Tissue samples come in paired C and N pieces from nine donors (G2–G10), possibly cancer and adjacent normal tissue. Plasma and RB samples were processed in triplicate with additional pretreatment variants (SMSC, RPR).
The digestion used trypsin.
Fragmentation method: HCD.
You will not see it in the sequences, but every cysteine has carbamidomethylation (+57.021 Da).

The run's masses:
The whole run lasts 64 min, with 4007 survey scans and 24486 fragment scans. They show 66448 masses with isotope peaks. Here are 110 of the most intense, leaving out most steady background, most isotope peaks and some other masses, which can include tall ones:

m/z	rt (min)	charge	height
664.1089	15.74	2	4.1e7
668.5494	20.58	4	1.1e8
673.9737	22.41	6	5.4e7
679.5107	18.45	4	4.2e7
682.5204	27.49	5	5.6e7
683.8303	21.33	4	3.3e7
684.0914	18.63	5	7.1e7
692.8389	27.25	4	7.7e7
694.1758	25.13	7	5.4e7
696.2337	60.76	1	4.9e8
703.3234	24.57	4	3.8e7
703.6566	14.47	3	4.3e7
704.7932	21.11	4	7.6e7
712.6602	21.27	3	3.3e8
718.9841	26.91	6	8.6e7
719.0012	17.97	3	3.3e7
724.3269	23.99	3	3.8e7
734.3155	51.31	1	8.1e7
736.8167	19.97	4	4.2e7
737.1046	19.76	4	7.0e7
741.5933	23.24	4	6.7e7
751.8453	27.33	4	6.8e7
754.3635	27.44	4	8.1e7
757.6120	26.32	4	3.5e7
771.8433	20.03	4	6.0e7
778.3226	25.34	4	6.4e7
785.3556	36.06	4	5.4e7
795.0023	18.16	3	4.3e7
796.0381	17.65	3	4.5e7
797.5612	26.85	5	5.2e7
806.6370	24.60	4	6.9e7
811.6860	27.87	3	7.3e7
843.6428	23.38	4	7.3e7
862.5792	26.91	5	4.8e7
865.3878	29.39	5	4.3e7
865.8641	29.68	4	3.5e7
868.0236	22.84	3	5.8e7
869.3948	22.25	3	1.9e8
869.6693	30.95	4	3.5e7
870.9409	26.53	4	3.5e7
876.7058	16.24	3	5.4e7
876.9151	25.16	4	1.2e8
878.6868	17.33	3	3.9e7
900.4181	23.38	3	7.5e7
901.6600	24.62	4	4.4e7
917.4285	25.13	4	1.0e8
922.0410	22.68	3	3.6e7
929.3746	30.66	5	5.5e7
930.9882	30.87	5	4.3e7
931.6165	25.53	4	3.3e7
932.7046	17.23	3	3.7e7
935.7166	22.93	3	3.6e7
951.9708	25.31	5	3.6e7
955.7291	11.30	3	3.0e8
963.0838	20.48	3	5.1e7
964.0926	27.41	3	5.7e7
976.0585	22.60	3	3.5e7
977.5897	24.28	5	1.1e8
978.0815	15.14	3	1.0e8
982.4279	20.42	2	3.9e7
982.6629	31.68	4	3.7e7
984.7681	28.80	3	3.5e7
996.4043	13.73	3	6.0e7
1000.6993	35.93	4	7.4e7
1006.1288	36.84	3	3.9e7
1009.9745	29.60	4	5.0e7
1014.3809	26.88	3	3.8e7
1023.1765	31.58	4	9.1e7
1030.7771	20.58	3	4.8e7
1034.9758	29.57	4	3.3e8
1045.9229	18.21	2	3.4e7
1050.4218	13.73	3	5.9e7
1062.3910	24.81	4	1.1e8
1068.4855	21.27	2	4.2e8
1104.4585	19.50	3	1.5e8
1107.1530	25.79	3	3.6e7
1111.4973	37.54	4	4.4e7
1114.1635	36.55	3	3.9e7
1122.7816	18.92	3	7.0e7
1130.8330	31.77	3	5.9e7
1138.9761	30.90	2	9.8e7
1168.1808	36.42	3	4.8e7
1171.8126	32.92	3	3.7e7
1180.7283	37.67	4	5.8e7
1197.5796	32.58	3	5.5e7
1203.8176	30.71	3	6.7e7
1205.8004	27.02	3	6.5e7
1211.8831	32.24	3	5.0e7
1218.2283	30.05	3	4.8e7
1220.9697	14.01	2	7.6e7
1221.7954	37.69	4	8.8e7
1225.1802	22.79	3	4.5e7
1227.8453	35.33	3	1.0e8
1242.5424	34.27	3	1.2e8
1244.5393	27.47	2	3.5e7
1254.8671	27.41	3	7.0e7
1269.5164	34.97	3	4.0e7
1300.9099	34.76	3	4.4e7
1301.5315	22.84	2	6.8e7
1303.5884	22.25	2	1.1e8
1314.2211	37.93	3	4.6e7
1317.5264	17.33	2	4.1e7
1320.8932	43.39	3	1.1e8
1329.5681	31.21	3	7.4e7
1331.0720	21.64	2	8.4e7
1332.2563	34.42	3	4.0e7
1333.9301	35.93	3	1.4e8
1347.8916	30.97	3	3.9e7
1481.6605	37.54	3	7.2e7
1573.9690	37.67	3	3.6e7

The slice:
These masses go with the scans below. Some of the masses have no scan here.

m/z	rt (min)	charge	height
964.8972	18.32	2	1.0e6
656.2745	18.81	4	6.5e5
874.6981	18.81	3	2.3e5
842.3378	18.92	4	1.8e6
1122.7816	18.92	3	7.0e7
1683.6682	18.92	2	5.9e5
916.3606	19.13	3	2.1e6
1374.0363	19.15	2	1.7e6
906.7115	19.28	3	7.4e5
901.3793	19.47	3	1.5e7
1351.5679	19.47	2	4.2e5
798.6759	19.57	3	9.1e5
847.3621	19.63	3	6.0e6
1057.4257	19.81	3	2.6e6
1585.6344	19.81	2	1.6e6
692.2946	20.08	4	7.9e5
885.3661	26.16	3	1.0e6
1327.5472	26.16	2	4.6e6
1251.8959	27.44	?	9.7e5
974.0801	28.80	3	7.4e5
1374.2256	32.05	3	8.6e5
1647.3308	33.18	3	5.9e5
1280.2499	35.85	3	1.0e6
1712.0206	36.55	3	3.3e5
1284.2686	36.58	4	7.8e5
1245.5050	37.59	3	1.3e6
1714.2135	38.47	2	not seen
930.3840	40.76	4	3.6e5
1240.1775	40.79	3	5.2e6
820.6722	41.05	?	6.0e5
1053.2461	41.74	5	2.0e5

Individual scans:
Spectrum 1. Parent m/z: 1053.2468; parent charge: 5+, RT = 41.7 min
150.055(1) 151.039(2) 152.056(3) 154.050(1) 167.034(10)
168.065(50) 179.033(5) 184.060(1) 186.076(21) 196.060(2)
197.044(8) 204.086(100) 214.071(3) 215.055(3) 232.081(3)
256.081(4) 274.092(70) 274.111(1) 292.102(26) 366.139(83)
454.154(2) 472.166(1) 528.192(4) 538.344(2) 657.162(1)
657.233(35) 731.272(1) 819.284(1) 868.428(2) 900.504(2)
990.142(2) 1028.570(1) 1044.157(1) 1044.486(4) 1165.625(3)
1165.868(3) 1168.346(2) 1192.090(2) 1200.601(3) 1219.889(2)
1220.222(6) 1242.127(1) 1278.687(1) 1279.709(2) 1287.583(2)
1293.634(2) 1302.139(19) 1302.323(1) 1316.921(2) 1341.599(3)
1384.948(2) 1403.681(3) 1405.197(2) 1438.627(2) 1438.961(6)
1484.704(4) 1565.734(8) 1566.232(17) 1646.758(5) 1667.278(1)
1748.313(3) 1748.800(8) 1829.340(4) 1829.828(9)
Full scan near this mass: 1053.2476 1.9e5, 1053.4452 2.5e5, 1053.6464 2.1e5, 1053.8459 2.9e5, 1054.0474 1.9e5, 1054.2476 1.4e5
Assignments: 538.344 (y4) | 900.504 (y7 +SFQ) | 1028.570 (y8 +Q) | 1165.625 (y9 +H) | 1278.687 (y10 +I) | 168.065 (ox HexNAc-2H2O) | 186.076 (ox HexNAc-H2O) | 204.086 (ox HexNAc) | 274.092 (ox NeuAc-H2O) | 292.102 (ox NeuAc) | 366.139 (ox HexHexNAc) | 528.192 (ox Hex2HexNAc) | 657.233 (ox HexHexNAcNeuAc) | 868.428 (Y1³⁺) | 990.142 (Y3³⁺) | 1044.157 (Y4³⁺) | 1200.601 (Y0²⁺) | 1302.139 (Y1²⁺) | 1403.681 (Y2²⁺) | 1484.704 (Y3²⁺) | 1565.734 (Y4²⁺) | 1646.758 (Y5²⁺) | 1044.486 (Y4³⁺+i) | 1566.232 (Y4²⁺+i)
Interpretation: FN(+2861.00)LTETSEAEIHQSFQHLLR via the M+1 peak
Match probability: 90%

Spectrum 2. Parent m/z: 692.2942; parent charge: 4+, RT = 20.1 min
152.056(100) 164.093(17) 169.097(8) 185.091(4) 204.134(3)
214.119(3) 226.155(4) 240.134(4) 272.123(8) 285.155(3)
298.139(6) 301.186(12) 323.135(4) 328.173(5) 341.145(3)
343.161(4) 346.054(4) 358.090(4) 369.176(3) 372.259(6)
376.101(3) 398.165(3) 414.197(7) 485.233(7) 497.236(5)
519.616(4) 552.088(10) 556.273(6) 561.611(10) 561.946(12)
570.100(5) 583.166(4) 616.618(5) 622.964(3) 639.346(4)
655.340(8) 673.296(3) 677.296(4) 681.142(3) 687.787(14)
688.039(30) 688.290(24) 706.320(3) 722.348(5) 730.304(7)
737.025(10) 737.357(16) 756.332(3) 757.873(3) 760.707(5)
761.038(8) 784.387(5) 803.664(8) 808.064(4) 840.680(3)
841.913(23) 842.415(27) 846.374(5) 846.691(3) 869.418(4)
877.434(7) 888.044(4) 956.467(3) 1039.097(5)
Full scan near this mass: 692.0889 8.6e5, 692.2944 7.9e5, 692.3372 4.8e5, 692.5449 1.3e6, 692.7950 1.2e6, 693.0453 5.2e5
Assignments: 204.134 (y2 +GK) | 301.186 (y3 +P) | 706.320 (y7) | 846.374 (y16²⁺) | 730.304 (y20³⁺) | 803.664 (y22³⁺ +GY) | 341.145 (b3-NH3) | 398.165 (b4-NH3) | 687.787 (precursor-H2O⁴⁺) | 688.039 (precursor-NH3⁴⁺) | 688.290 (precursor-NH3⁴⁺+i)
Interpretation: QTQGYCAEHPEGGICKEDSGCTPGK
Match probability: 90%
Likely interfering peptide: AAEAAAAPAESAAPAAGEEPSKEEGEPKK/4 at m/z 691.84, with 272.123 (b3) | 343.161 (b4) | 372.259 (y3) | 414.197 (b5) | 485.233 (b6) | 556.273 (b7)

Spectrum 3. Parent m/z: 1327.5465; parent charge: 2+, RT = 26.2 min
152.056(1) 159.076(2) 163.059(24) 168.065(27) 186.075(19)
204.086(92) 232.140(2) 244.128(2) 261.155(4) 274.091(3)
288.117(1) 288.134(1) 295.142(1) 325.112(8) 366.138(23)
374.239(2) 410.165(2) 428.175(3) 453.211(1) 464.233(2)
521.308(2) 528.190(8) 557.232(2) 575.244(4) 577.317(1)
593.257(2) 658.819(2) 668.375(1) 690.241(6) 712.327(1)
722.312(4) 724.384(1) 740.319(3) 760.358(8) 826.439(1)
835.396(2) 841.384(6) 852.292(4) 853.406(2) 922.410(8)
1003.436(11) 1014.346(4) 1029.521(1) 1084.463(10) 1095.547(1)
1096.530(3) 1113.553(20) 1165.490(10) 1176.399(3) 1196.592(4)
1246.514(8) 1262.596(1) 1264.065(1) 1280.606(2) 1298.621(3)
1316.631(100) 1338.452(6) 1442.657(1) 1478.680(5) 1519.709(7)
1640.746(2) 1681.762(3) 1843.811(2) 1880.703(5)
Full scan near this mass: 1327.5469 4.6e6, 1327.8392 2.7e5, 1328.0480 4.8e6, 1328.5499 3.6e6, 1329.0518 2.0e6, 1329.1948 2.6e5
Assignments: 261.155 (y2 +NK) | 374.239 (y3 +I) | 521.308 (y4 +F) | 668.375 (y5 +F) | 826.439 (y7 +GT) | 159.076 (b2 +SA) | 288.117 (b3 +E) | 593.257 (b6 +GTF) | 740.319 (b7 +F) | 853.406 (b8 +I) | 244.128 (y2-NH3) | 428.175 (b5-H2O) | 575.244 (b6-H2O) | 722.312 (b7-H2O) | 835.396 (b8-H2O) | 712.327 (a7) | 168.065 (ox HexNAc-2H2O) | 186.075 (ox HexNAc-H2O) | 204.086 (ox HexNAc) | 366.138 (ox HexHexNAc) | 528.190 (ox Hex2HexNAc) | 658.819 (Y1²⁺) | 760.358 (Y2²⁺) | 841.384 (Y3²⁺) | 922.410 (Y4²⁺) | 1003.436 (Y5²⁺) | 1113.553 (Y0) | 1316.631 (Y1) | 1519.709 (Y2) | 1681.762 (Y3) | 1843.811 (Y4) | 295.142 (int(FF)) | 453.211 (int(GTFF))
Interpretation: SAEGTFFIN(+1540.53)K
Match probability: 90%

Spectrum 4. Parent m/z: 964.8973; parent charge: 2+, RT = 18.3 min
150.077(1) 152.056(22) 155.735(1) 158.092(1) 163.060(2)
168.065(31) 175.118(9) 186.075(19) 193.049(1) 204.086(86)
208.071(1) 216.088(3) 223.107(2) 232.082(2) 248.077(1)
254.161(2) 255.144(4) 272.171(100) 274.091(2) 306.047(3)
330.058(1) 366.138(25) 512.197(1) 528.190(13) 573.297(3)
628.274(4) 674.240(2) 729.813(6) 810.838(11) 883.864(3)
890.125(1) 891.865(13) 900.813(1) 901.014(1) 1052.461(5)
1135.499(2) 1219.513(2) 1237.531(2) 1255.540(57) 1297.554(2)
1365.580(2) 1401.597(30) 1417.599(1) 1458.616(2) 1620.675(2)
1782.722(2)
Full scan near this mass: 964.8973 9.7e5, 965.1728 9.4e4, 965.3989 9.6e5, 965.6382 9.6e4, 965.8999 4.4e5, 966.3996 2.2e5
Assignments: 175.118 (y1 +R) | 272.171 (y2 +P) | 573.297 (y5 +SVD) | 158.092 (y1-NH3) | 254.161 (y2-H2O) | 255.144 (y2-NH3) | 223.107 (a2) | 168.065 (ox HexNAc-2H2O) | 186.075 (ox HexNAc-H2O) | 204.086 (ox HexNAc) | 366.138 (ox HexHexNAc) | 512.197 (ox HexHexNAcFuc) | 528.190 (ox Hex2HexNAc) | 628.274 (Y1²⁺) | 729.813 (Y2²⁺) | 810.838 (Y3²⁺) | 891.865 (Y4²⁺) | 1052.461 (Y0) | 1255.540 (Y1) | 1401.597 (Y1+Fuc) | 1458.616 (Y2) | 1620.675 (Y3) | 1782.722 (Y4)
Interpretation: SYN(+876.32)DSVDPR
Match probability: 90%

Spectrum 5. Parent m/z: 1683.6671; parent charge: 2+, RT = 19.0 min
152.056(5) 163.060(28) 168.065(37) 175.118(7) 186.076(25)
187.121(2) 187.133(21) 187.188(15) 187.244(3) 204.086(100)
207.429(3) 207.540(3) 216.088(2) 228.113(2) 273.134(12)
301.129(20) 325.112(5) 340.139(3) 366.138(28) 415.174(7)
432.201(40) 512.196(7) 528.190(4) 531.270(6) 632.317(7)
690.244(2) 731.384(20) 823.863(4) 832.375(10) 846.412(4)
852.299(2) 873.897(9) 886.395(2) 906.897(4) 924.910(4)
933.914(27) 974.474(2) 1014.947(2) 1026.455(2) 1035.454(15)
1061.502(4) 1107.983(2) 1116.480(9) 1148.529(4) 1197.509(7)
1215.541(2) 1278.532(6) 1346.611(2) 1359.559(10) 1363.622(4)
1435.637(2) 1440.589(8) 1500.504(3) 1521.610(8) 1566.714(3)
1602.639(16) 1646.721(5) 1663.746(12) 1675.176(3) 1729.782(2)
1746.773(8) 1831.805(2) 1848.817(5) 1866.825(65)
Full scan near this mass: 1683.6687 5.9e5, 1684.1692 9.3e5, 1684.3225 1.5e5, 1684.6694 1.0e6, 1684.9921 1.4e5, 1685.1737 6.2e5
Assignments: 175.118 (y1 +R) | 432.201 (y3 +PC) | 531.270 (y4 +V) | 632.317 (y5 +T) | 731.384 (y6 +V) | 846.412 (y7 +D) | 974.474 (y8 +Q) | 1061.502 (y9 +S) | 1148.529 (y10 +S) | 1363.622 (y12 +TN) | 301.129 (b2 +HY) | 415.174 (y3-NH3) | 273.134 (a2) | 168.065 (ox HexNAc-2H2O) | 186.076 (ox HexNAc-H2O) | 204.086 (ox HexNAc) | 366.138 (ox HexHexNAc) | 528.190 (ox Hex2HexNAc) | 832.375 (Y0²⁺) | 933.914 (Y1²⁺) | 1035.454 (Y2²⁺) | 1197.509 (Y4²⁺) | 1278.532 (Y5²⁺) | 1663.746 (Y0) | 1866.825 (Y1)
Interpretation: HYTNSSQDVTVPCR, glycosylated (about 1703 Da of glycan, composition uncertain)
Match probability: 90%

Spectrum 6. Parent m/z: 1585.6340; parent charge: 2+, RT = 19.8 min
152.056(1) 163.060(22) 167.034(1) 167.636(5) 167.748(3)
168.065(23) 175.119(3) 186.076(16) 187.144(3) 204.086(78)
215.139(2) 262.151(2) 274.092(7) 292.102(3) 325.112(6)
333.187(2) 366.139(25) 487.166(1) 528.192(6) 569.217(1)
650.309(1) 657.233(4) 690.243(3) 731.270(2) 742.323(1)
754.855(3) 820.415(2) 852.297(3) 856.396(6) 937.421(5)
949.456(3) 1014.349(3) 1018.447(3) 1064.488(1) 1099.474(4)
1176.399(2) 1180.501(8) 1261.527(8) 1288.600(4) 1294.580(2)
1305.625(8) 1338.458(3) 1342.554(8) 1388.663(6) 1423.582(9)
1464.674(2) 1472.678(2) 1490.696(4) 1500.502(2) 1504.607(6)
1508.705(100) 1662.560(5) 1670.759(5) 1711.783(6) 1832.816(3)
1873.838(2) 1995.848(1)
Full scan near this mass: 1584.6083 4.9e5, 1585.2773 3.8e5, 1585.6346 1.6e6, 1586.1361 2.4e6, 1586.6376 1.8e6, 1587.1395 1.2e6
Assignments: 175.119 (y1 +R) | 262.151 (y2 +S) | 333.187 (y3 +A) | 215.139 (b2 +TL) | 742.323 (b7-H2O) | 187.144 (a2) | 168.065 (ox HexNAc-2H2O) | 186.076 (ox HexNAc-H2O) | 204.086 (ox HexNAc) | 366.139 (ox HexHexNAc) | 528.192 (ox Hex2HexNAc) | 754.855 (Y1²⁺) | 856.396 (Y2²⁺) | 937.421 (Y3²⁺) | 1018.447 (Y4²⁺) | 1099.474 (Y5²⁺) | 1305.625 (Y0) | 1508.705 (Y1) | 1711.783 (Y2) | 1873.838 (Y3)
Interpretation: TLTEDEAVNASR, glycosylated (about 1865 Da of glycan, composition uncertain)
Match probability: 90%

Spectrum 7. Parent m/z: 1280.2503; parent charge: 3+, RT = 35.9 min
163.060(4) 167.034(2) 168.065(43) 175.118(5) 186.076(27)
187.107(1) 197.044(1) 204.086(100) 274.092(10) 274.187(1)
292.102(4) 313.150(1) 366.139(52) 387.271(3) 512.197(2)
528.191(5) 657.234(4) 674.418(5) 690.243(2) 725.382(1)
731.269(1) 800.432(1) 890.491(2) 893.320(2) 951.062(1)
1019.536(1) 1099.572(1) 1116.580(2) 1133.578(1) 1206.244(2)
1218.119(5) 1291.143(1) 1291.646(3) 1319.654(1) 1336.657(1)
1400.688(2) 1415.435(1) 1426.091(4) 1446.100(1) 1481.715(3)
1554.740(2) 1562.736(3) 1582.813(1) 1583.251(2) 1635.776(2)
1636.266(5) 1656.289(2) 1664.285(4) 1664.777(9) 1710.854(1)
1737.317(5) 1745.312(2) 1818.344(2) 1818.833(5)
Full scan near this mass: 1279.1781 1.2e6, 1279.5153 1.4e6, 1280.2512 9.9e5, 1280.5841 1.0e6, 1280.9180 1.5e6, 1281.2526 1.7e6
Assignments: 175.118 (y1 +R) | 274.187 (y2 +V) | 387.271 (y3 +L) | 674.418 (y6 +STV) | 890.491 (y8 +TD) | 1019.536 (y9 +E) | 1133.578 (y10 +N) | 725.382 (b7) | 1099.572 (b10 +QFV) | 168.065 (ox HexNAc-2H2O) | 186.076 (ox HexNAc-H2O) | 204.086 (ox HexNAc) | 366.139 (ox HexHexNAc) | 512.197 (ox HexHexNAcFuc) | 528.191 (ox Hex2HexNAc) | 1116.580 (Y0²⁺) | 1218.119 (Y1²⁺) | 1291.143 (Y1+Fuc²⁺) | 1319.654 (Y2²⁺) | 1400.688 (Y3²⁺) | 1481.715 (Y4²⁺) | 1562.736 (Y5²⁺) | 313.150 (int(PTN)) | 1291.646 (Y1+Fuc²⁺+i)
Interpretation: LDAPTNLQFVNETDSTVLVR plus an N-glycan near 1607 Da; its composition is open
Match probability: 90%

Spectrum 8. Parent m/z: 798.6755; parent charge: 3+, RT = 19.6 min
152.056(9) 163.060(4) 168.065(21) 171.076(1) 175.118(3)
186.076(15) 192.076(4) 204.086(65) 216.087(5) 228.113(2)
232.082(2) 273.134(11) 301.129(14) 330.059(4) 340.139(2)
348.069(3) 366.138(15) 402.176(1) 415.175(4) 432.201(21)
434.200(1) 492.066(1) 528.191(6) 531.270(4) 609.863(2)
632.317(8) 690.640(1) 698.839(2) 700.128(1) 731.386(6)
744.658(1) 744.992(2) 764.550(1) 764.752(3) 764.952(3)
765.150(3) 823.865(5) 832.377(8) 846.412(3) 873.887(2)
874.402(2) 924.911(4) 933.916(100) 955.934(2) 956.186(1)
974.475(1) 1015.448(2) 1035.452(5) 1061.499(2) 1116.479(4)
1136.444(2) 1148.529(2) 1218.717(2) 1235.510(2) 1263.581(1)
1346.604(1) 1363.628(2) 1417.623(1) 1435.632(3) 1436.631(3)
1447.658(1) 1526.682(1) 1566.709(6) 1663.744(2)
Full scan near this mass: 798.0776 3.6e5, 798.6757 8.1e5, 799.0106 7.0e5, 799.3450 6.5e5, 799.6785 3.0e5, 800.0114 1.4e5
Assignments: 175.118 (y1 +R) | 432.201 (y3 +PC) | 531.270 (y4 +V) | 632.317 (y5 +T) | 731.386 (y6 +V) | 846.412 (y7 +D) | 974.475 (y8 +Q) | 1061.499 (y9 +S) | 1148.529 (y10 +S) | 1363.628 (y12 +TN) | 1526.682 (y13 +Y) | 301.129 (b2 +HY) | 402.176 (b3 +T) | 415.175 (y3-NH3) | 1346.604 (y12-NH3) | 273.134 (a2) | 168.065 (ox HexNAc-2H2O) | 186.076 (ox HexNAc-H2O) | 204.086 (ox HexNAc) | 366.138 (ox HexHexNAc) | 528.191 (ox Hex2HexNAc) | 690.640 (Y2³⁺) | 744.658 (Y3³⁺) | 832.377 (Y0²⁺) | 933.916 (Y1²⁺) | 1035.452 (Y2²⁺) | 1663.744 (Y0) | 744.992 (Y3³⁺+i)
Interpretation: HYTN(+730.26)SSQDVTVPCR
Match probability: 90%

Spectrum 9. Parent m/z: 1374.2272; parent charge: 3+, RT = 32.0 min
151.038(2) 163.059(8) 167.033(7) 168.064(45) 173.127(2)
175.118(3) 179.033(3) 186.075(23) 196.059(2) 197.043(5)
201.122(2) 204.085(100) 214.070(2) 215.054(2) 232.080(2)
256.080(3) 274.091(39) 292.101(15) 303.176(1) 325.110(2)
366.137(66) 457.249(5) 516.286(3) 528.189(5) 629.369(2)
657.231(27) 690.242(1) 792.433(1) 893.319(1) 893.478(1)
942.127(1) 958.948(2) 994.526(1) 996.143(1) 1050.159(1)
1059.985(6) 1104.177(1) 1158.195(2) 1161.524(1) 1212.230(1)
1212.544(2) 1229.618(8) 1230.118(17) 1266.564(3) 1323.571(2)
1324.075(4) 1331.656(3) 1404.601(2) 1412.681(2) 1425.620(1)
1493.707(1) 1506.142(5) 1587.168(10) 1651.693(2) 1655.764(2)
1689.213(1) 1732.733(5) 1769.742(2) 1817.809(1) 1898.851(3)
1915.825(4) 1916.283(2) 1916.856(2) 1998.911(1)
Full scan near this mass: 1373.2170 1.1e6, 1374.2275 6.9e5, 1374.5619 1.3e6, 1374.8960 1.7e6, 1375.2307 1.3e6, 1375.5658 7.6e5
Assignments: 175.118 (y1 +R) | 303.176 (y2 +Q) | 516.286 (y4 +NV) | 629.369 (y5 +L) | 792.433 (y6 +Y) | 893.478 (y7 +T) | 994.526 (y8 +T) | 1655.764 (y13-NH3) | 168.064 (ox HexNAc-2H2O) | 186.075 (ox HexNAc-H2O) | 204.085 (ox HexNAc) | 274.091 (ox NeuAc-H2O) | 292.101 (ox NeuAc) | 366.137 (ox HexHexNAc) | 528.189 (ox Hex2HexNAc) | 657.231 (ox HexHexNAcNeuAc) | 1059.985 (Y1²⁺) | 1161.524 (Y2²⁺) | 1323.571 (Y4²⁺) | 1404.601 (Y5²⁺) | 1324.075 (Y4²⁺+i)
Interpretation: QDQCIYN(+2204.77)TTYLNVQR
Match probability: 90%

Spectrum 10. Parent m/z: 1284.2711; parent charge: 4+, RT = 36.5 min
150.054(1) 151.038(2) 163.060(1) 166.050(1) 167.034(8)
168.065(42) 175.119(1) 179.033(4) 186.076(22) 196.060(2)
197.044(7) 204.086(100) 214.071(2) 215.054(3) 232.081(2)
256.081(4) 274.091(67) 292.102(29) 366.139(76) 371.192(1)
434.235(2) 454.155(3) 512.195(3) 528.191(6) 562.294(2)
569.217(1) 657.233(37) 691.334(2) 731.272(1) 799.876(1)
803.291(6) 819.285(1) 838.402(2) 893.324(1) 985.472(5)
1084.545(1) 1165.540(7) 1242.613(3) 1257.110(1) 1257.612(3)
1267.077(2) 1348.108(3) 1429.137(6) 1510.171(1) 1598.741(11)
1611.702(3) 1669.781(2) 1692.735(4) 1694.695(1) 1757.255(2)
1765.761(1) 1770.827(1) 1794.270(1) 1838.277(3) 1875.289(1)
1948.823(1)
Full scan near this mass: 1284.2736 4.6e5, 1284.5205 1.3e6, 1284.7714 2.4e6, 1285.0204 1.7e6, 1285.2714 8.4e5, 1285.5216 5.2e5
Assignments: 175.119 (y1 +R) | 434.235 (y4 +GTT) | 562.294 (y5 +Q) | 691.334 (y6 +E) | 838.402 (y7 +F) | 985.472 (y8 +F) | 1084.545 (y9 +V) | 1242.613 (y11 +SA) | 1598.741 (y15) | 799.876 (y15²⁺) | 1669.781 (y16 +A) | 1770.827 (y17 +T) | 168.065 (ox HexNAc-2H2O) | 186.076 (ox HexNAc-H2O) | 204.086 (ox HexNAc) | 274.091 (ox NeuAc-H2O) | 292.102 (ox NeuAc) | 366.139 (ox HexHexNAc) | 512.195 (ox HexHexNAcFuc) | 528.191 (ox Hex2HexNAc) | 657.233 (ox HexHexNAcNeuAc) | 1165.540 (Y1²⁺) | 1267.077 (Y2²⁺) | 1348.108 (Y3²⁺) | 1429.137 (Y4²⁺) | 1510.171 (Y5²⁺)
Interpretation: EN(+3007.06)LTAPGSDSAVFFEQGTTR
Match probability: 90%

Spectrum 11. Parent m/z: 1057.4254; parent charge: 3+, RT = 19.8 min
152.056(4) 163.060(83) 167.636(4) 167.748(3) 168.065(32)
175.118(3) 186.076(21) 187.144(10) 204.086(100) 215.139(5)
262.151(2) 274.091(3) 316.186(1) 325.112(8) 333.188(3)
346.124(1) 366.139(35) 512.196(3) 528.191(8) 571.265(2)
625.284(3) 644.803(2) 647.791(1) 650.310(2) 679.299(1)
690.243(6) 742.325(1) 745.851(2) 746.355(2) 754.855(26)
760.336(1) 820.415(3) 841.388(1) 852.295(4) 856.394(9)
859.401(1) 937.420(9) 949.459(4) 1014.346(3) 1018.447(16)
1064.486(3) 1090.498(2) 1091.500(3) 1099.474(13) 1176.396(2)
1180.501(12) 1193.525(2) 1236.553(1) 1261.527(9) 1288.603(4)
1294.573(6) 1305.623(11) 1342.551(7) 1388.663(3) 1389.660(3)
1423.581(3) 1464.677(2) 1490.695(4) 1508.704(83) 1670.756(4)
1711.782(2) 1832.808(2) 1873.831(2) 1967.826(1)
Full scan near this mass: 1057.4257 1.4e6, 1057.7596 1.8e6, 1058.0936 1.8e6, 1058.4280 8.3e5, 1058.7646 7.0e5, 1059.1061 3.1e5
Assignments: 175.118 (y1 +R) | 262.151 (y2 +S) | 333.188 (y3 +A) | 1091.500 (y10) | 215.139 (b2 +TL) | 316.186 (b3 +T) | 760.336 (b7) | 859.401 (b8 +V) | 742.325 (b7-H2O) | 841.388 (b8-H2O) | 187.144 (a2) | 168.065 (ox HexNAc-2H2O) | 186.076 (ox HexNAc-H2O) | 204.086 (ox HexNAc) | 366.139 (ox HexHexNAc) | 528.191 (ox Hex2HexNAc) | 571.265 (Y2³⁺) | 625.284 (Y3³⁺) | 679.299 (Y4³⁺) | 754.855 (Y1²⁺) | 856.394 (Y2²⁺) | 937.420 (Y3²⁺) | 1018.447 (Y4²⁺) | 1099.474 (Y5²⁺) | 1305.623 (Y0) | 1508.704 (Y1) | 1711.782 (Y2) | 1873.831 (Y3) | 346.124 (int(TED))
Interpretation: TLTEDEAVNASR carrying about 1865 Da of N-glycan of unsettled composition
Match probability: 90%

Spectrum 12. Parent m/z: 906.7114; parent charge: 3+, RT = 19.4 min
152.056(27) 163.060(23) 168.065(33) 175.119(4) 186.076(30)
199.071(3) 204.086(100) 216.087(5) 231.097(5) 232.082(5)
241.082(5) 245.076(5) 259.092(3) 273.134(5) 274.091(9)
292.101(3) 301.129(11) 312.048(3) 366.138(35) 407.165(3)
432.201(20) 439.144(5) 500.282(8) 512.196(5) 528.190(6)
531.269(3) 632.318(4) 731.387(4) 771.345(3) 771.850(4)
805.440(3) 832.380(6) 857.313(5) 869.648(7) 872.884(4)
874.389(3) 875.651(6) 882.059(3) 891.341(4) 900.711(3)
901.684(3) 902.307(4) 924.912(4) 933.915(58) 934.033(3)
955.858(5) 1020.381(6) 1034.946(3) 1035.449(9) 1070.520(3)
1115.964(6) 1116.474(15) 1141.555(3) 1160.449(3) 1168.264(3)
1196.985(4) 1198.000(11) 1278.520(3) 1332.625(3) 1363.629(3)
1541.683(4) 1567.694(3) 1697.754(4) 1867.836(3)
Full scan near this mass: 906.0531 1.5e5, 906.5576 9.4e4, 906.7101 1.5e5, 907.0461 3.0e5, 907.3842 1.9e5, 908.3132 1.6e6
Assignments: 175.119 (y1 +R) | 432.201 (y3 +PC) | 531.269 (y4 +V) | 632.318 (y5 +T) | 731.387 (y6 +V) | 1363.629 (y12) | 301.129 (b2 +HY) | 273.134 (a2) | 168.065 (ox HexNAc-2H2O) | 186.076 (ox HexNAc-H2O) | 204.086 (ox HexNAc) | 366.138 (ox HexHexNAc) | 528.190 (ox Hex2HexNAc) | 832.380 (Y0²⁺) | 933.915 (Y1²⁺) | 1035.449 (Y2²⁺)
Interpretation: HYTNSSQDVTVPCR, glycosylated (about 1054 Da of glycan, composition uncertain)
Match probability: 90%

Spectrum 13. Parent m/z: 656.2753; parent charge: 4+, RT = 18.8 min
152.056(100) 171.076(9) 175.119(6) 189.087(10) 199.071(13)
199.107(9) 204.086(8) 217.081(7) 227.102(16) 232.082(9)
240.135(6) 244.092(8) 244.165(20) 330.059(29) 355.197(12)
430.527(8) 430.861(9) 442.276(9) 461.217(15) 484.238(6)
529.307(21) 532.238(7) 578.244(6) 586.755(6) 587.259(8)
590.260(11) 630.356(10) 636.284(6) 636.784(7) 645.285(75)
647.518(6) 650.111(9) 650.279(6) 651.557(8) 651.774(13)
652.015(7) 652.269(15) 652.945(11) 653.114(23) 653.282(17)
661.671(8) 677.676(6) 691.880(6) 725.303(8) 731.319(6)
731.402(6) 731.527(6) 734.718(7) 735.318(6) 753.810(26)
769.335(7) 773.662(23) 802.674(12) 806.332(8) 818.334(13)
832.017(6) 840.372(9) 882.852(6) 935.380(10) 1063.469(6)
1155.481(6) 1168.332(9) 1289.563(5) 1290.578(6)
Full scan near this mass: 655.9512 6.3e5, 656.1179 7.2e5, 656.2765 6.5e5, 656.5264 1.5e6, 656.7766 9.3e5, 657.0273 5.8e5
Assignments: 244.165 (y2 +PK) | 461.217 (y4 +GC) | 590.260 (y5 +E) | 806.332 (y7 +SE) | 935.380 (y8 +E) | 1063.469 (y9 +K) | 532.238 (y9²⁺) | 1289.563 (y11 +PE) | 645.285 (y11²⁺) | 430.527 (y11³⁺) | 725.303 (y12²⁺ +C) | 753.810 (y13²⁺ +G) | 818.334 (y14²⁺ +E) | 882.852 (y15²⁺ +E) | 773.662 (y20³⁺) | 802.674 (y21³⁺ +S) | 217.081 (b2 +ES) | 636.284 (y11-H2O²⁺) | 199.071 (b2-H2O) | 769.335 (b7-H2O) | 840.372 (b8-H2O) | 1155.481 (b11-H2O) | 578.244 (b11-H2O²⁺) | 189.087 (a2) | 651.774 (precursor-H2O⁴⁺) | 652.015 (precursor-NH3⁴⁺) | 199.107 (int(PE-CO)) | 227.102 (int(PE)) | 355.197 (int(PEK)) | 484.238 (int(PEKE)) | 430.861 (y11³⁺+i) | 636.784 (y11-H2O²⁺+i) | 652.269 (precursor-NH3⁴⁺+i)
Interpretation: ESSPEKEAEEGCPEKESEEGCPK
Match probability: 99%

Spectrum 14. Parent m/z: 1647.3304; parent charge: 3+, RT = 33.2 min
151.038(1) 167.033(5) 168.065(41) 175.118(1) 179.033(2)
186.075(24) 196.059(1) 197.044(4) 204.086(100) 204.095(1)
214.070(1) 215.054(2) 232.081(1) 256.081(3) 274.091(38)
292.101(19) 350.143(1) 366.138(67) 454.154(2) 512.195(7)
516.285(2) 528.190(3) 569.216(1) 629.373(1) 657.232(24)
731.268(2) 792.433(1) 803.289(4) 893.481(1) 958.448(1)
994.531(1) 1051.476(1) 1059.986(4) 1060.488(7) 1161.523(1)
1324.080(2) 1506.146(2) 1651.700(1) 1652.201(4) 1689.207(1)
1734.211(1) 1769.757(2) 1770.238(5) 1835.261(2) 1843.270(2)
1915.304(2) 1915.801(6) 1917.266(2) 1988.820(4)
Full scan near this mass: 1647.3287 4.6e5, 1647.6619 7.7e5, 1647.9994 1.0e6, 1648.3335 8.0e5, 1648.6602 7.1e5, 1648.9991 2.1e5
Assignments: 175.118 (y1 +R) | 516.285 (y4 +NVQ) | 629.373 (y5 +L) | 792.433 (y6 +Y) | 893.481 (y7 +T) | 994.531 (y8 +T) | 168.065 (ox HexNAc-2H2O) | 186.075 (ox HexNAc-H2O) | 204.086 (ox HexNAc) | 274.091 (ox NeuAc-H2O) | 292.101 (ox NeuAc) | 366.138 (ox HexHexNAc) | 512.195 (ox HexHexNAcFuc) | 528.190 (ox Hex2HexNAc) | 657.232 (ox HexHexNAcNeuAc) | 958.448 (Y0²⁺) | 1059.986 (Y1²⁺) | 1161.523 (Y2²⁺) | 1060.488 (Y1²⁺+i)
Interpretation: QDQCIYNTTYLNVQR plus an N-glycan near 3024 Da; its composition is open
Match probability: 90%

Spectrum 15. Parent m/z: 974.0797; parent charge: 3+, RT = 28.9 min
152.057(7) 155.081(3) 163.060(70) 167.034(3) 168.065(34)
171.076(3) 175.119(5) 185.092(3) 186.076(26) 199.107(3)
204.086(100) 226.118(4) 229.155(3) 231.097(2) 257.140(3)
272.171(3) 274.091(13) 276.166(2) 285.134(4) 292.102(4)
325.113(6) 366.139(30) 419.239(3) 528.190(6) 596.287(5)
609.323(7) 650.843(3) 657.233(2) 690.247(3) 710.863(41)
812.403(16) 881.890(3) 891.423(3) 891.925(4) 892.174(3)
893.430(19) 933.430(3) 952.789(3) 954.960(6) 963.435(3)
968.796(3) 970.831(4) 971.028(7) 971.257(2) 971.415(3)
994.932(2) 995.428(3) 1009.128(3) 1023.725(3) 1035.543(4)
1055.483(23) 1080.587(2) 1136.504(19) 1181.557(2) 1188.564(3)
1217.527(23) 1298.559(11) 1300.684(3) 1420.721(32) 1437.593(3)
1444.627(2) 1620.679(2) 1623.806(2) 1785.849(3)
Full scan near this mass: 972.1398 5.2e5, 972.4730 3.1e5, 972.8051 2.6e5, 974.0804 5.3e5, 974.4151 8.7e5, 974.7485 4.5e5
Assignments: 175.119 (y1 +R) | 272.171 (y2 +P) | 419.239 (y3 +F) | 1080.587 (y9) | 285.134 (b2 +HF) | 257.140 (a2) | 168.065 (ox HexNAc-2H2O) | 186.076 (ox HexNAc-H2O) | 204.086 (ox HexNAc) | 366.139 (ox HexHexNAc) | 528.190 (ox Hex2HexNAc) | 609.323 (Y0²⁺) | 710.863 (Y1²⁺) | 812.403 (Y2²⁺) | 893.430 (Y3²⁺) | 1055.483 (Y5²⁺) | 1420.721 (Y1) | 1623.806 (Y2) | 1785.849 (Y3)
Interpretation: HFNTSLVFPR with an N-glycan of about 1703 Da, composition not settled
Match probability: 90%

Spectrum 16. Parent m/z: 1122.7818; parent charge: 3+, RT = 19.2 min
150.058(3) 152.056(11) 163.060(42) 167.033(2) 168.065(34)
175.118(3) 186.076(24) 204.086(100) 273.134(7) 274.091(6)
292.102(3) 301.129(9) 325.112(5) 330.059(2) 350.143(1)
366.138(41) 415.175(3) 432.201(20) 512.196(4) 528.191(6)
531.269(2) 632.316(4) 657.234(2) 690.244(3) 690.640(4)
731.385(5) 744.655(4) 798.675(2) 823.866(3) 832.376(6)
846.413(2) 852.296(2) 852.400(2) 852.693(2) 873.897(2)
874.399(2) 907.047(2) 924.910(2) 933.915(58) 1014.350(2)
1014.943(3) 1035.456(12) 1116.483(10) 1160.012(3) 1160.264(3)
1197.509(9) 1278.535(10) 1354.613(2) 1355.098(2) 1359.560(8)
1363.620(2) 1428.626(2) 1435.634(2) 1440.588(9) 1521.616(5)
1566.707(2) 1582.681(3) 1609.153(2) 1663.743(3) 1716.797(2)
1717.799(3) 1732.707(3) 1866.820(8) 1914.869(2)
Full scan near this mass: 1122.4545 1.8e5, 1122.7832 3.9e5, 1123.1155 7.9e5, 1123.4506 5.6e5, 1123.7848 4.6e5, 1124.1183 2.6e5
Assignments: 175.118 (y1 +R) | 432.201 (y3 +PC) | 531.269 (y4 +V) | 632.316 (y5 +T) | 731.385 (y6 +V) | 846.413 (y7 +D) | 1363.620 (y12) | 301.129 (b2 +HY) | 415.175 (y3-NH3) | 273.134 (a2) | 168.065 (ox HexNAc-2H2O) | 186.076 (ox HexNAc-H2O) | 204.086 (ox HexNAc) | 366.138 (ox HexHexNAc) | 528.191 (ox Hex2HexNAc) | 690.640 (Y2³⁺) | 744.655 (Y3³⁺) | 798.675 (Y4³⁺) | 832.376 (Y0²⁺) | 852.693 (Y5³⁺) | 933.915 (Y1²⁺) | 1035.456 (Y2²⁺) | 1116.483 (Y3²⁺) | 1197.509 (Y4²⁺) | 1278.535 (Y5²⁺) | 1663.743 (Y0) | 1866.820 (Y1)
Interpretation: HYTNSSQDVTVPCR, glycosylated (about 1703 Da of glycan, composition uncertain)
Match probability: 90%

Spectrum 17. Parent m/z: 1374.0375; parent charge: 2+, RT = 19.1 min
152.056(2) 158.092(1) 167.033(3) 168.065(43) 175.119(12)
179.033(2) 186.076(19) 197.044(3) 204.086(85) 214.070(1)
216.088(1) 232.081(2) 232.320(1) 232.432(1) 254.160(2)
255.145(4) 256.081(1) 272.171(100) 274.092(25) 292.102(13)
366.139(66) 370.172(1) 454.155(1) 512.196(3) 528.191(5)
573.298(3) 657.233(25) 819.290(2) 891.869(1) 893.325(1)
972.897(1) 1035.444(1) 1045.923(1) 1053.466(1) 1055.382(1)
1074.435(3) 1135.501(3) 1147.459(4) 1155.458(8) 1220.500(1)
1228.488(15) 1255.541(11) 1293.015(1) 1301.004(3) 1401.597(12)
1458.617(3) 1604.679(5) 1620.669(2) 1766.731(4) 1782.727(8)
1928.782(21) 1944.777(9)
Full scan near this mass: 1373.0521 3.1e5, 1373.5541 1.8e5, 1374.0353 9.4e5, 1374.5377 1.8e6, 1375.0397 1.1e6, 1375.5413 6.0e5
Assignments: 175.119 (y1 +R) | 272.171 (y2 +P) | 573.298 (y5 +SVD) | 158.092 (y1-NH3) | 254.160 (y2-H2O) | 255.145 (y2-NH3) | 370.172 (y3-NH3) | 168.065 (ox HexNAc-2H2O) | 186.076 (ox HexNAc-H2O) | 204.086 (ox HexNAc) | 274.092 (ox NeuAc-H2O) | 292.102 (ox NeuAc) | 366.139 (ox HexHexNAc) | 512.196 (ox HexHexNAcFuc) | 528.191 (ox Hex2HexNAc) | 657.233 (ox HexHexNAcNeuAc) | 891.869 (Y4²⁺) | 972.897 (Y5²⁺) | 1255.541 (Y1) | 1401.597 (Y1+Fuc) | 1458.617 (Y2) | 1604.679 (Y2+Fuc) | 1620.669 (Y3) | 1782.727 (Y4) | 1944.777 (Y5)
Interpretation: SYN(+1694.60)DSVDPR
Match probability: 90%

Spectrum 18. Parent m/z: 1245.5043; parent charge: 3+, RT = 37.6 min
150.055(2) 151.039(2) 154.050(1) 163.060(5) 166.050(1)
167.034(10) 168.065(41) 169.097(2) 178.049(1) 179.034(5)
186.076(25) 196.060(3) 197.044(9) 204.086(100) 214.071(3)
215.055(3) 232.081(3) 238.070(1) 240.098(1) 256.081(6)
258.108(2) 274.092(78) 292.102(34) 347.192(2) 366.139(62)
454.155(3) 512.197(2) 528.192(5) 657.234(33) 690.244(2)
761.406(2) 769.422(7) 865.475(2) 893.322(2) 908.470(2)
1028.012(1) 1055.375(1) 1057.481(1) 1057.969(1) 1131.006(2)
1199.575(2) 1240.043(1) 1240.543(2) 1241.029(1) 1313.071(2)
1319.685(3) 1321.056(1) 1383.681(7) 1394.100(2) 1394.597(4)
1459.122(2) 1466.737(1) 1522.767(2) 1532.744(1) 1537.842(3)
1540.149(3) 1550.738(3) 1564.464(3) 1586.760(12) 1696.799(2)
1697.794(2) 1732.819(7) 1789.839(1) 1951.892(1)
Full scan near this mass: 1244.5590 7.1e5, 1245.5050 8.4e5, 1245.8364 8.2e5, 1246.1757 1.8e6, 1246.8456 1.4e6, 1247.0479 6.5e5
Assignments: 347.192 (y3 +AEK) | 761.406 (y7) | 908.470 (y8 +F) | 168.065 (ox HexNAc-2H2O) | 186.076 (ox HexNAc-H2O) | 204.086 (ox HexNAc) | 274.092 (ox NeuAc-H2O) | 292.102 (ox NeuAc) | 366.139 (ox HexHexNAc) | 512.197 (ox HexHexNAcFuc) | 528.192 (ox Hex2HexNAc) | 657.234 (ox HexHexNAcNeuAc) | 1057.481 (Y4²⁺) | 1383.681 (Y0) | 1586.760 (Y1) | 1732.819 (Y1+Fuc) | 1789.839 (Y2) | 1951.892 (Y3)
Interpretation: N(+2350.83)M(+15.99)TLFSDLVAEK
Match probability: 90%

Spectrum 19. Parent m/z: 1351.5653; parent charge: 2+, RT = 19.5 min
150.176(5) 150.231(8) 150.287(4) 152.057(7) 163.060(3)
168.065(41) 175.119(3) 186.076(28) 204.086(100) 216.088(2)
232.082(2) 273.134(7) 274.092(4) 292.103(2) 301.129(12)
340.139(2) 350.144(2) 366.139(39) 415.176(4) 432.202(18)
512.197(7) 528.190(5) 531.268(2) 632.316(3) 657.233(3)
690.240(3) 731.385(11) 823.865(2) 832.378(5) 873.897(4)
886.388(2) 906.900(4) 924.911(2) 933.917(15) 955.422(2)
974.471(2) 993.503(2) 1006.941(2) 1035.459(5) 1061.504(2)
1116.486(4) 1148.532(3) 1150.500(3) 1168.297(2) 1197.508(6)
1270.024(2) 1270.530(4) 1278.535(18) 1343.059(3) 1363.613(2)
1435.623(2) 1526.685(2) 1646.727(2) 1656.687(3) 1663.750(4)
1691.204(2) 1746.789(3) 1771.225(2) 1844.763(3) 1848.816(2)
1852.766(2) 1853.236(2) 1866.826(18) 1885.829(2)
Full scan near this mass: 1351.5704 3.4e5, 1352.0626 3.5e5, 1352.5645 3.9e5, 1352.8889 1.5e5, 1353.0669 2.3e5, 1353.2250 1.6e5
Assignments: 175.119 (y1 +R) | 432.202 (y3 +PC) | 531.268 (y4 +V) | 632.316 (y5 +T) | 731.385 (y6 +V) | 974.471 (y8 +QD) | 1061.504 (y9 +S) | 1148.532 (y10 +S) | 1363.613 (y12 +TN) | 1526.685 (y13 +Y) | 301.129 (b2 +HY) | 415.176 (y3-NH3) | 273.134 (a2) | 168.065 (ox HexNAc-2H2O) | 186.076 (ox HexNAc-H2O) | 204.086 (ox HexNAc) | 366.139 (ox HexHexNAc) | 512.197 (ox HexHexNAcFuc) | 528.190 (ox Hex2HexNAc) | 832.378 (Y0²⁺) | 933.917 (Y1²⁺) | 1006.941 (Y1+Fuc²⁺) | 1035.459 (Y2²⁺) | 1116.486 (Y3²⁺) | 1197.508 (Y4²⁺) | 1278.535 (Y5²⁺) | 1663.750 (Y0) | 1866.826 (Y1)
Interpretation: HYTNSSQDVTVPCR with an N-glycan of about 1038 Da, composition not settled
Match probability: 90%

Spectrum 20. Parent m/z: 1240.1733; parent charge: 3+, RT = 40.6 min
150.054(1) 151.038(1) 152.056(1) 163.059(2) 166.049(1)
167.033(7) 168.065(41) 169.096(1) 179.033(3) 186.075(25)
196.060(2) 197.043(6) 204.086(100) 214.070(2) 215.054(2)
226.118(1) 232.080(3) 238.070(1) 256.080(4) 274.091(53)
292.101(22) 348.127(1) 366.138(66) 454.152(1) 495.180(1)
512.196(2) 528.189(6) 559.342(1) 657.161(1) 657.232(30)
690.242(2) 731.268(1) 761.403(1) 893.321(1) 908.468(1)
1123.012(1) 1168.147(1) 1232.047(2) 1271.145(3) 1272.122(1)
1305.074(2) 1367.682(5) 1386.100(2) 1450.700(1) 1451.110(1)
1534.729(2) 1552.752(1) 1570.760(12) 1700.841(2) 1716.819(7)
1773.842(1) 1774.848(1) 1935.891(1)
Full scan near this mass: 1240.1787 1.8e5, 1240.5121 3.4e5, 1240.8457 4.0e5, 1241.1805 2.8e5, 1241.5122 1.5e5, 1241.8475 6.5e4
Assignments: 559.342 (y5) | 761.403 (y7 +SD) | 908.468 (y8 +F) | 168.065 (ox HexNAc-2H2O) | 186.075 (ox HexNAc-H2O) | 204.086 (ox HexNAc) | 274.091 (ox NeuAc-H2O) | 292.101 (ox NeuAc) | 366.138 (ox HexHexNAc) | 512.196 (ox HexHexNAcFuc) | 528.189 (ox Hex2HexNAc) | 657.232 (ox HexHexNAcNeuAc) | 1367.682 (Y0) | 1570.760 (Y1) | 1716.819 (Y1+Fuc) | 1773.842 (Y2) | 1935.891 (Y3) | 1774.848 (Y2+i)
Interpretation: N(+2350.83)MTLFSDLVAEK
Match probability: 90%

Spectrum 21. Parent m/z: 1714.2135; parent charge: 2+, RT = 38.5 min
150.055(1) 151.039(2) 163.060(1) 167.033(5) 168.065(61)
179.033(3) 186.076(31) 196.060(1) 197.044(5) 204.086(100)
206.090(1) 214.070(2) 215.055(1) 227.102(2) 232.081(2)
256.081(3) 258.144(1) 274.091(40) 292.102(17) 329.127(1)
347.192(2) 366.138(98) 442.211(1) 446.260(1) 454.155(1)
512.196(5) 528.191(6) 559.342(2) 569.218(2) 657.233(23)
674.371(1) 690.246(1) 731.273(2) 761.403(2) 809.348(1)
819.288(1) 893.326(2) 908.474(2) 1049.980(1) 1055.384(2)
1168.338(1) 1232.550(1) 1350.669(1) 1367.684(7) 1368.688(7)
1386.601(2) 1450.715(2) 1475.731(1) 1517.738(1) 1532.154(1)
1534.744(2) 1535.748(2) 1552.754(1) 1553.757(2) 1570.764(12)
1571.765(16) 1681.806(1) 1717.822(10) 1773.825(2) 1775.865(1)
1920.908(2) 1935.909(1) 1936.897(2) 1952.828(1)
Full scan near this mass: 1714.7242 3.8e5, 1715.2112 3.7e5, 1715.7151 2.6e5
Assignments: 347.192 (y3 +AEK) | 446.260 (y4 +V) | 559.342 (y5 +L) | 674.371 (y6 +D) | 761.403 (y7 +S) | 908.474 (y8 +F) | 809.348 (b7) | 258.144 (y2-H2O) | 329.127 (b3-H2O) | 442.211 (b4-H2O) | 168.065 (ox HexNAc-2H2O) | 186.076 (ox HexNAc-H2O) | 204.086 (ox HexNAc) | 274.091 (ox NeuAc-H2O) | 292.102 (ox NeuAc) | 366.138 (ox HexHexNAc) | 512.196 (ox HexHexNAcFuc) | 528.191 (ox Hex2HexNAc) | 657.233 (ox HexHexNAcNeuAc) | 1367.684 (Y0) | 1570.764 (Y1) | 1935.909 (Y3) | 1368.688 (Y0+i) | 1571.765 (Y1+i)
Interpretation: N(+2059.73)MTLFSDLVAEK
Match probability: 90%

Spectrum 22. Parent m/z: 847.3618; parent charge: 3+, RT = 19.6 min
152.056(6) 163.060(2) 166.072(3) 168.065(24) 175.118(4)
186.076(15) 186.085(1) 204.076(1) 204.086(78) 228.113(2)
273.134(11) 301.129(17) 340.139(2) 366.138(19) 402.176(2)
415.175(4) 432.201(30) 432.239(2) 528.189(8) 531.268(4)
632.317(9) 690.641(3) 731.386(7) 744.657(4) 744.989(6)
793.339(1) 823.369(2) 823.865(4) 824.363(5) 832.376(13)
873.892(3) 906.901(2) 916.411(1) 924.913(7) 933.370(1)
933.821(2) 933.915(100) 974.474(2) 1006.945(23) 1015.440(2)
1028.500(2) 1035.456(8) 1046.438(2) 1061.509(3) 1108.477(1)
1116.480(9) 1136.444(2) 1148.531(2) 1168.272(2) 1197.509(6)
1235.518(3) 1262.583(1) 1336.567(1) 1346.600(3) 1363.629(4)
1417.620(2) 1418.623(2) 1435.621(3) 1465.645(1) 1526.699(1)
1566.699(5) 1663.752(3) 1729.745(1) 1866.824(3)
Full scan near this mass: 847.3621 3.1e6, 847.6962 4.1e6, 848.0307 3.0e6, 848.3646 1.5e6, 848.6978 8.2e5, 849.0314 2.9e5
Assignments: 175.118 (y1 +R) | 432.201 (y3 +PC) | 531.268 (y4 +V) | 632.317 (y5 +T) | 731.386 (y6 +V) | 974.474 (y8 +QD) | 1061.509 (y9 +S) | 1148.531 (y10 +S) | 1262.583 (y11 +N) | 1363.629 (y12 +T) | 1526.699 (y13 +Y) | 301.129 (b2 +HY) | 402.176 (b3 +T) | 933.370 (b8) | 415.175 (y3-NH3) | 1346.600 (y12-NH3) | 273.134 (a2) | 168.065 (ox HexNAc-2H2O) | 186.076 (ox HexNAc-H2O) | 204.086 (ox HexNAc) | 366.138 (ox HexHexNAc) | 528.189 (ox Hex2HexNAc) | 690.641 (Y2³⁺) | 744.657 (Y3³⁺) | 832.376 (Y0²⁺) | 933.915 (Y1²⁺) | 1006.945 (Y1+Fuc²⁺) | 1035.456 (Y2²⁺) | 1108.477 (Y2+Fuc²⁺) | 1197.509 (Y4²⁺) | 1663.752 (Y0) | 1866.824 (Y1) | 744.989 (Y3³⁺+i)
Interpretation: HYTN(+876.32)SSQDVTVPCR
Match probability: 90%

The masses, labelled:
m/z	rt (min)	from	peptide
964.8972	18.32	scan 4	SYN(+876.32)DSVDPR
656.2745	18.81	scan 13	ESSPEKEAEEGCPEKESEEGCPK
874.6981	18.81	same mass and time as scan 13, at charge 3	ESSPEKEAEEGCPEKESEEGCPK
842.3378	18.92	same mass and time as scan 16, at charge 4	HYTNSSQDVTVPCR carrying about 1703 Da of N-glycan of unsettled composition
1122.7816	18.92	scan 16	HYTNSSQDVTVPCR plus an N-glycan near 1703 Da; its composition is open
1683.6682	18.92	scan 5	HYTNSSQDVTVPCR carrying about 1703 Da of N-glycan of unsettled composition
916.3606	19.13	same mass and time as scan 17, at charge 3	SYN(+1694.60)DSVDPR
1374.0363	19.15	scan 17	SYN(+1694.60)DSVDPR
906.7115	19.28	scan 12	HYTNSSQDVTVPCR, glycosylated (about 1054 Da of glycan, composition uncertain)
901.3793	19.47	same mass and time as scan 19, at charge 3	HYTNSSQDVTVPCR carrying about 1038 Da of N-glycan of unsettled composition
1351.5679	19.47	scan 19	HYTNSSQDVTVPCR with an N-glycan of about 1038 Da, composition not settled
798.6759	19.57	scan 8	HYTN(+730.26)SSQDVTVPCR
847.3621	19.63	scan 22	HYTN(+876.32)SSQDVTVPCR
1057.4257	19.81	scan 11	TLTEDEAVNASR plus an N-glycan near 1865 Da; its composition is open
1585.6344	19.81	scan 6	TLTEDEAVNASR carrying about 1865 Da of N-glycan of unsettled composition
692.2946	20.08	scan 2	QTQGYCAEHPEGGICKEDSGCTPGK
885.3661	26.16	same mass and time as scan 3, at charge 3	SAEGTFFIN(+1540.53)K
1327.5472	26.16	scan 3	SAEGTFFIN(+1540.53)K
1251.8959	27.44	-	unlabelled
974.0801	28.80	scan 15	HFNTSLVFPR, glycosylated (about 1703 Da of glycan, composition uncertain)
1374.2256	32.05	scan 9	QDQCIYN(+2204.77)TTYLNVQR
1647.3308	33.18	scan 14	QDQCIYNTTYLNVQR plus an N-glycan near 3024 Da; its composition is open
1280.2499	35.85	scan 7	LDAPTNLQFVNETDSTVLVR carrying about 1607 Da of N-glycan of unsettled composition
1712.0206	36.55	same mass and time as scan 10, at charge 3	EN(+3007.06)LTAPGSDSAVFFEQGTTR
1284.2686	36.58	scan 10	EN(+3007.06)LTAPGSDSAVFFEQGTTR
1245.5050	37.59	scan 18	N(+2350.83)M(+15.99)TLFSDLVAEK
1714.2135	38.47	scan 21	N(+2059.73)MTLFSDLVAEK
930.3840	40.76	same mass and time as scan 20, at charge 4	N(+2350.83)MTLFSDLVAEK
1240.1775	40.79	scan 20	N(+2350.83)MTLFSDLVAEK
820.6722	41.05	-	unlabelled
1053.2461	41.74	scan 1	FN(+2861.00)LTETSEAEIHQSFQHLLR via the M+1 peak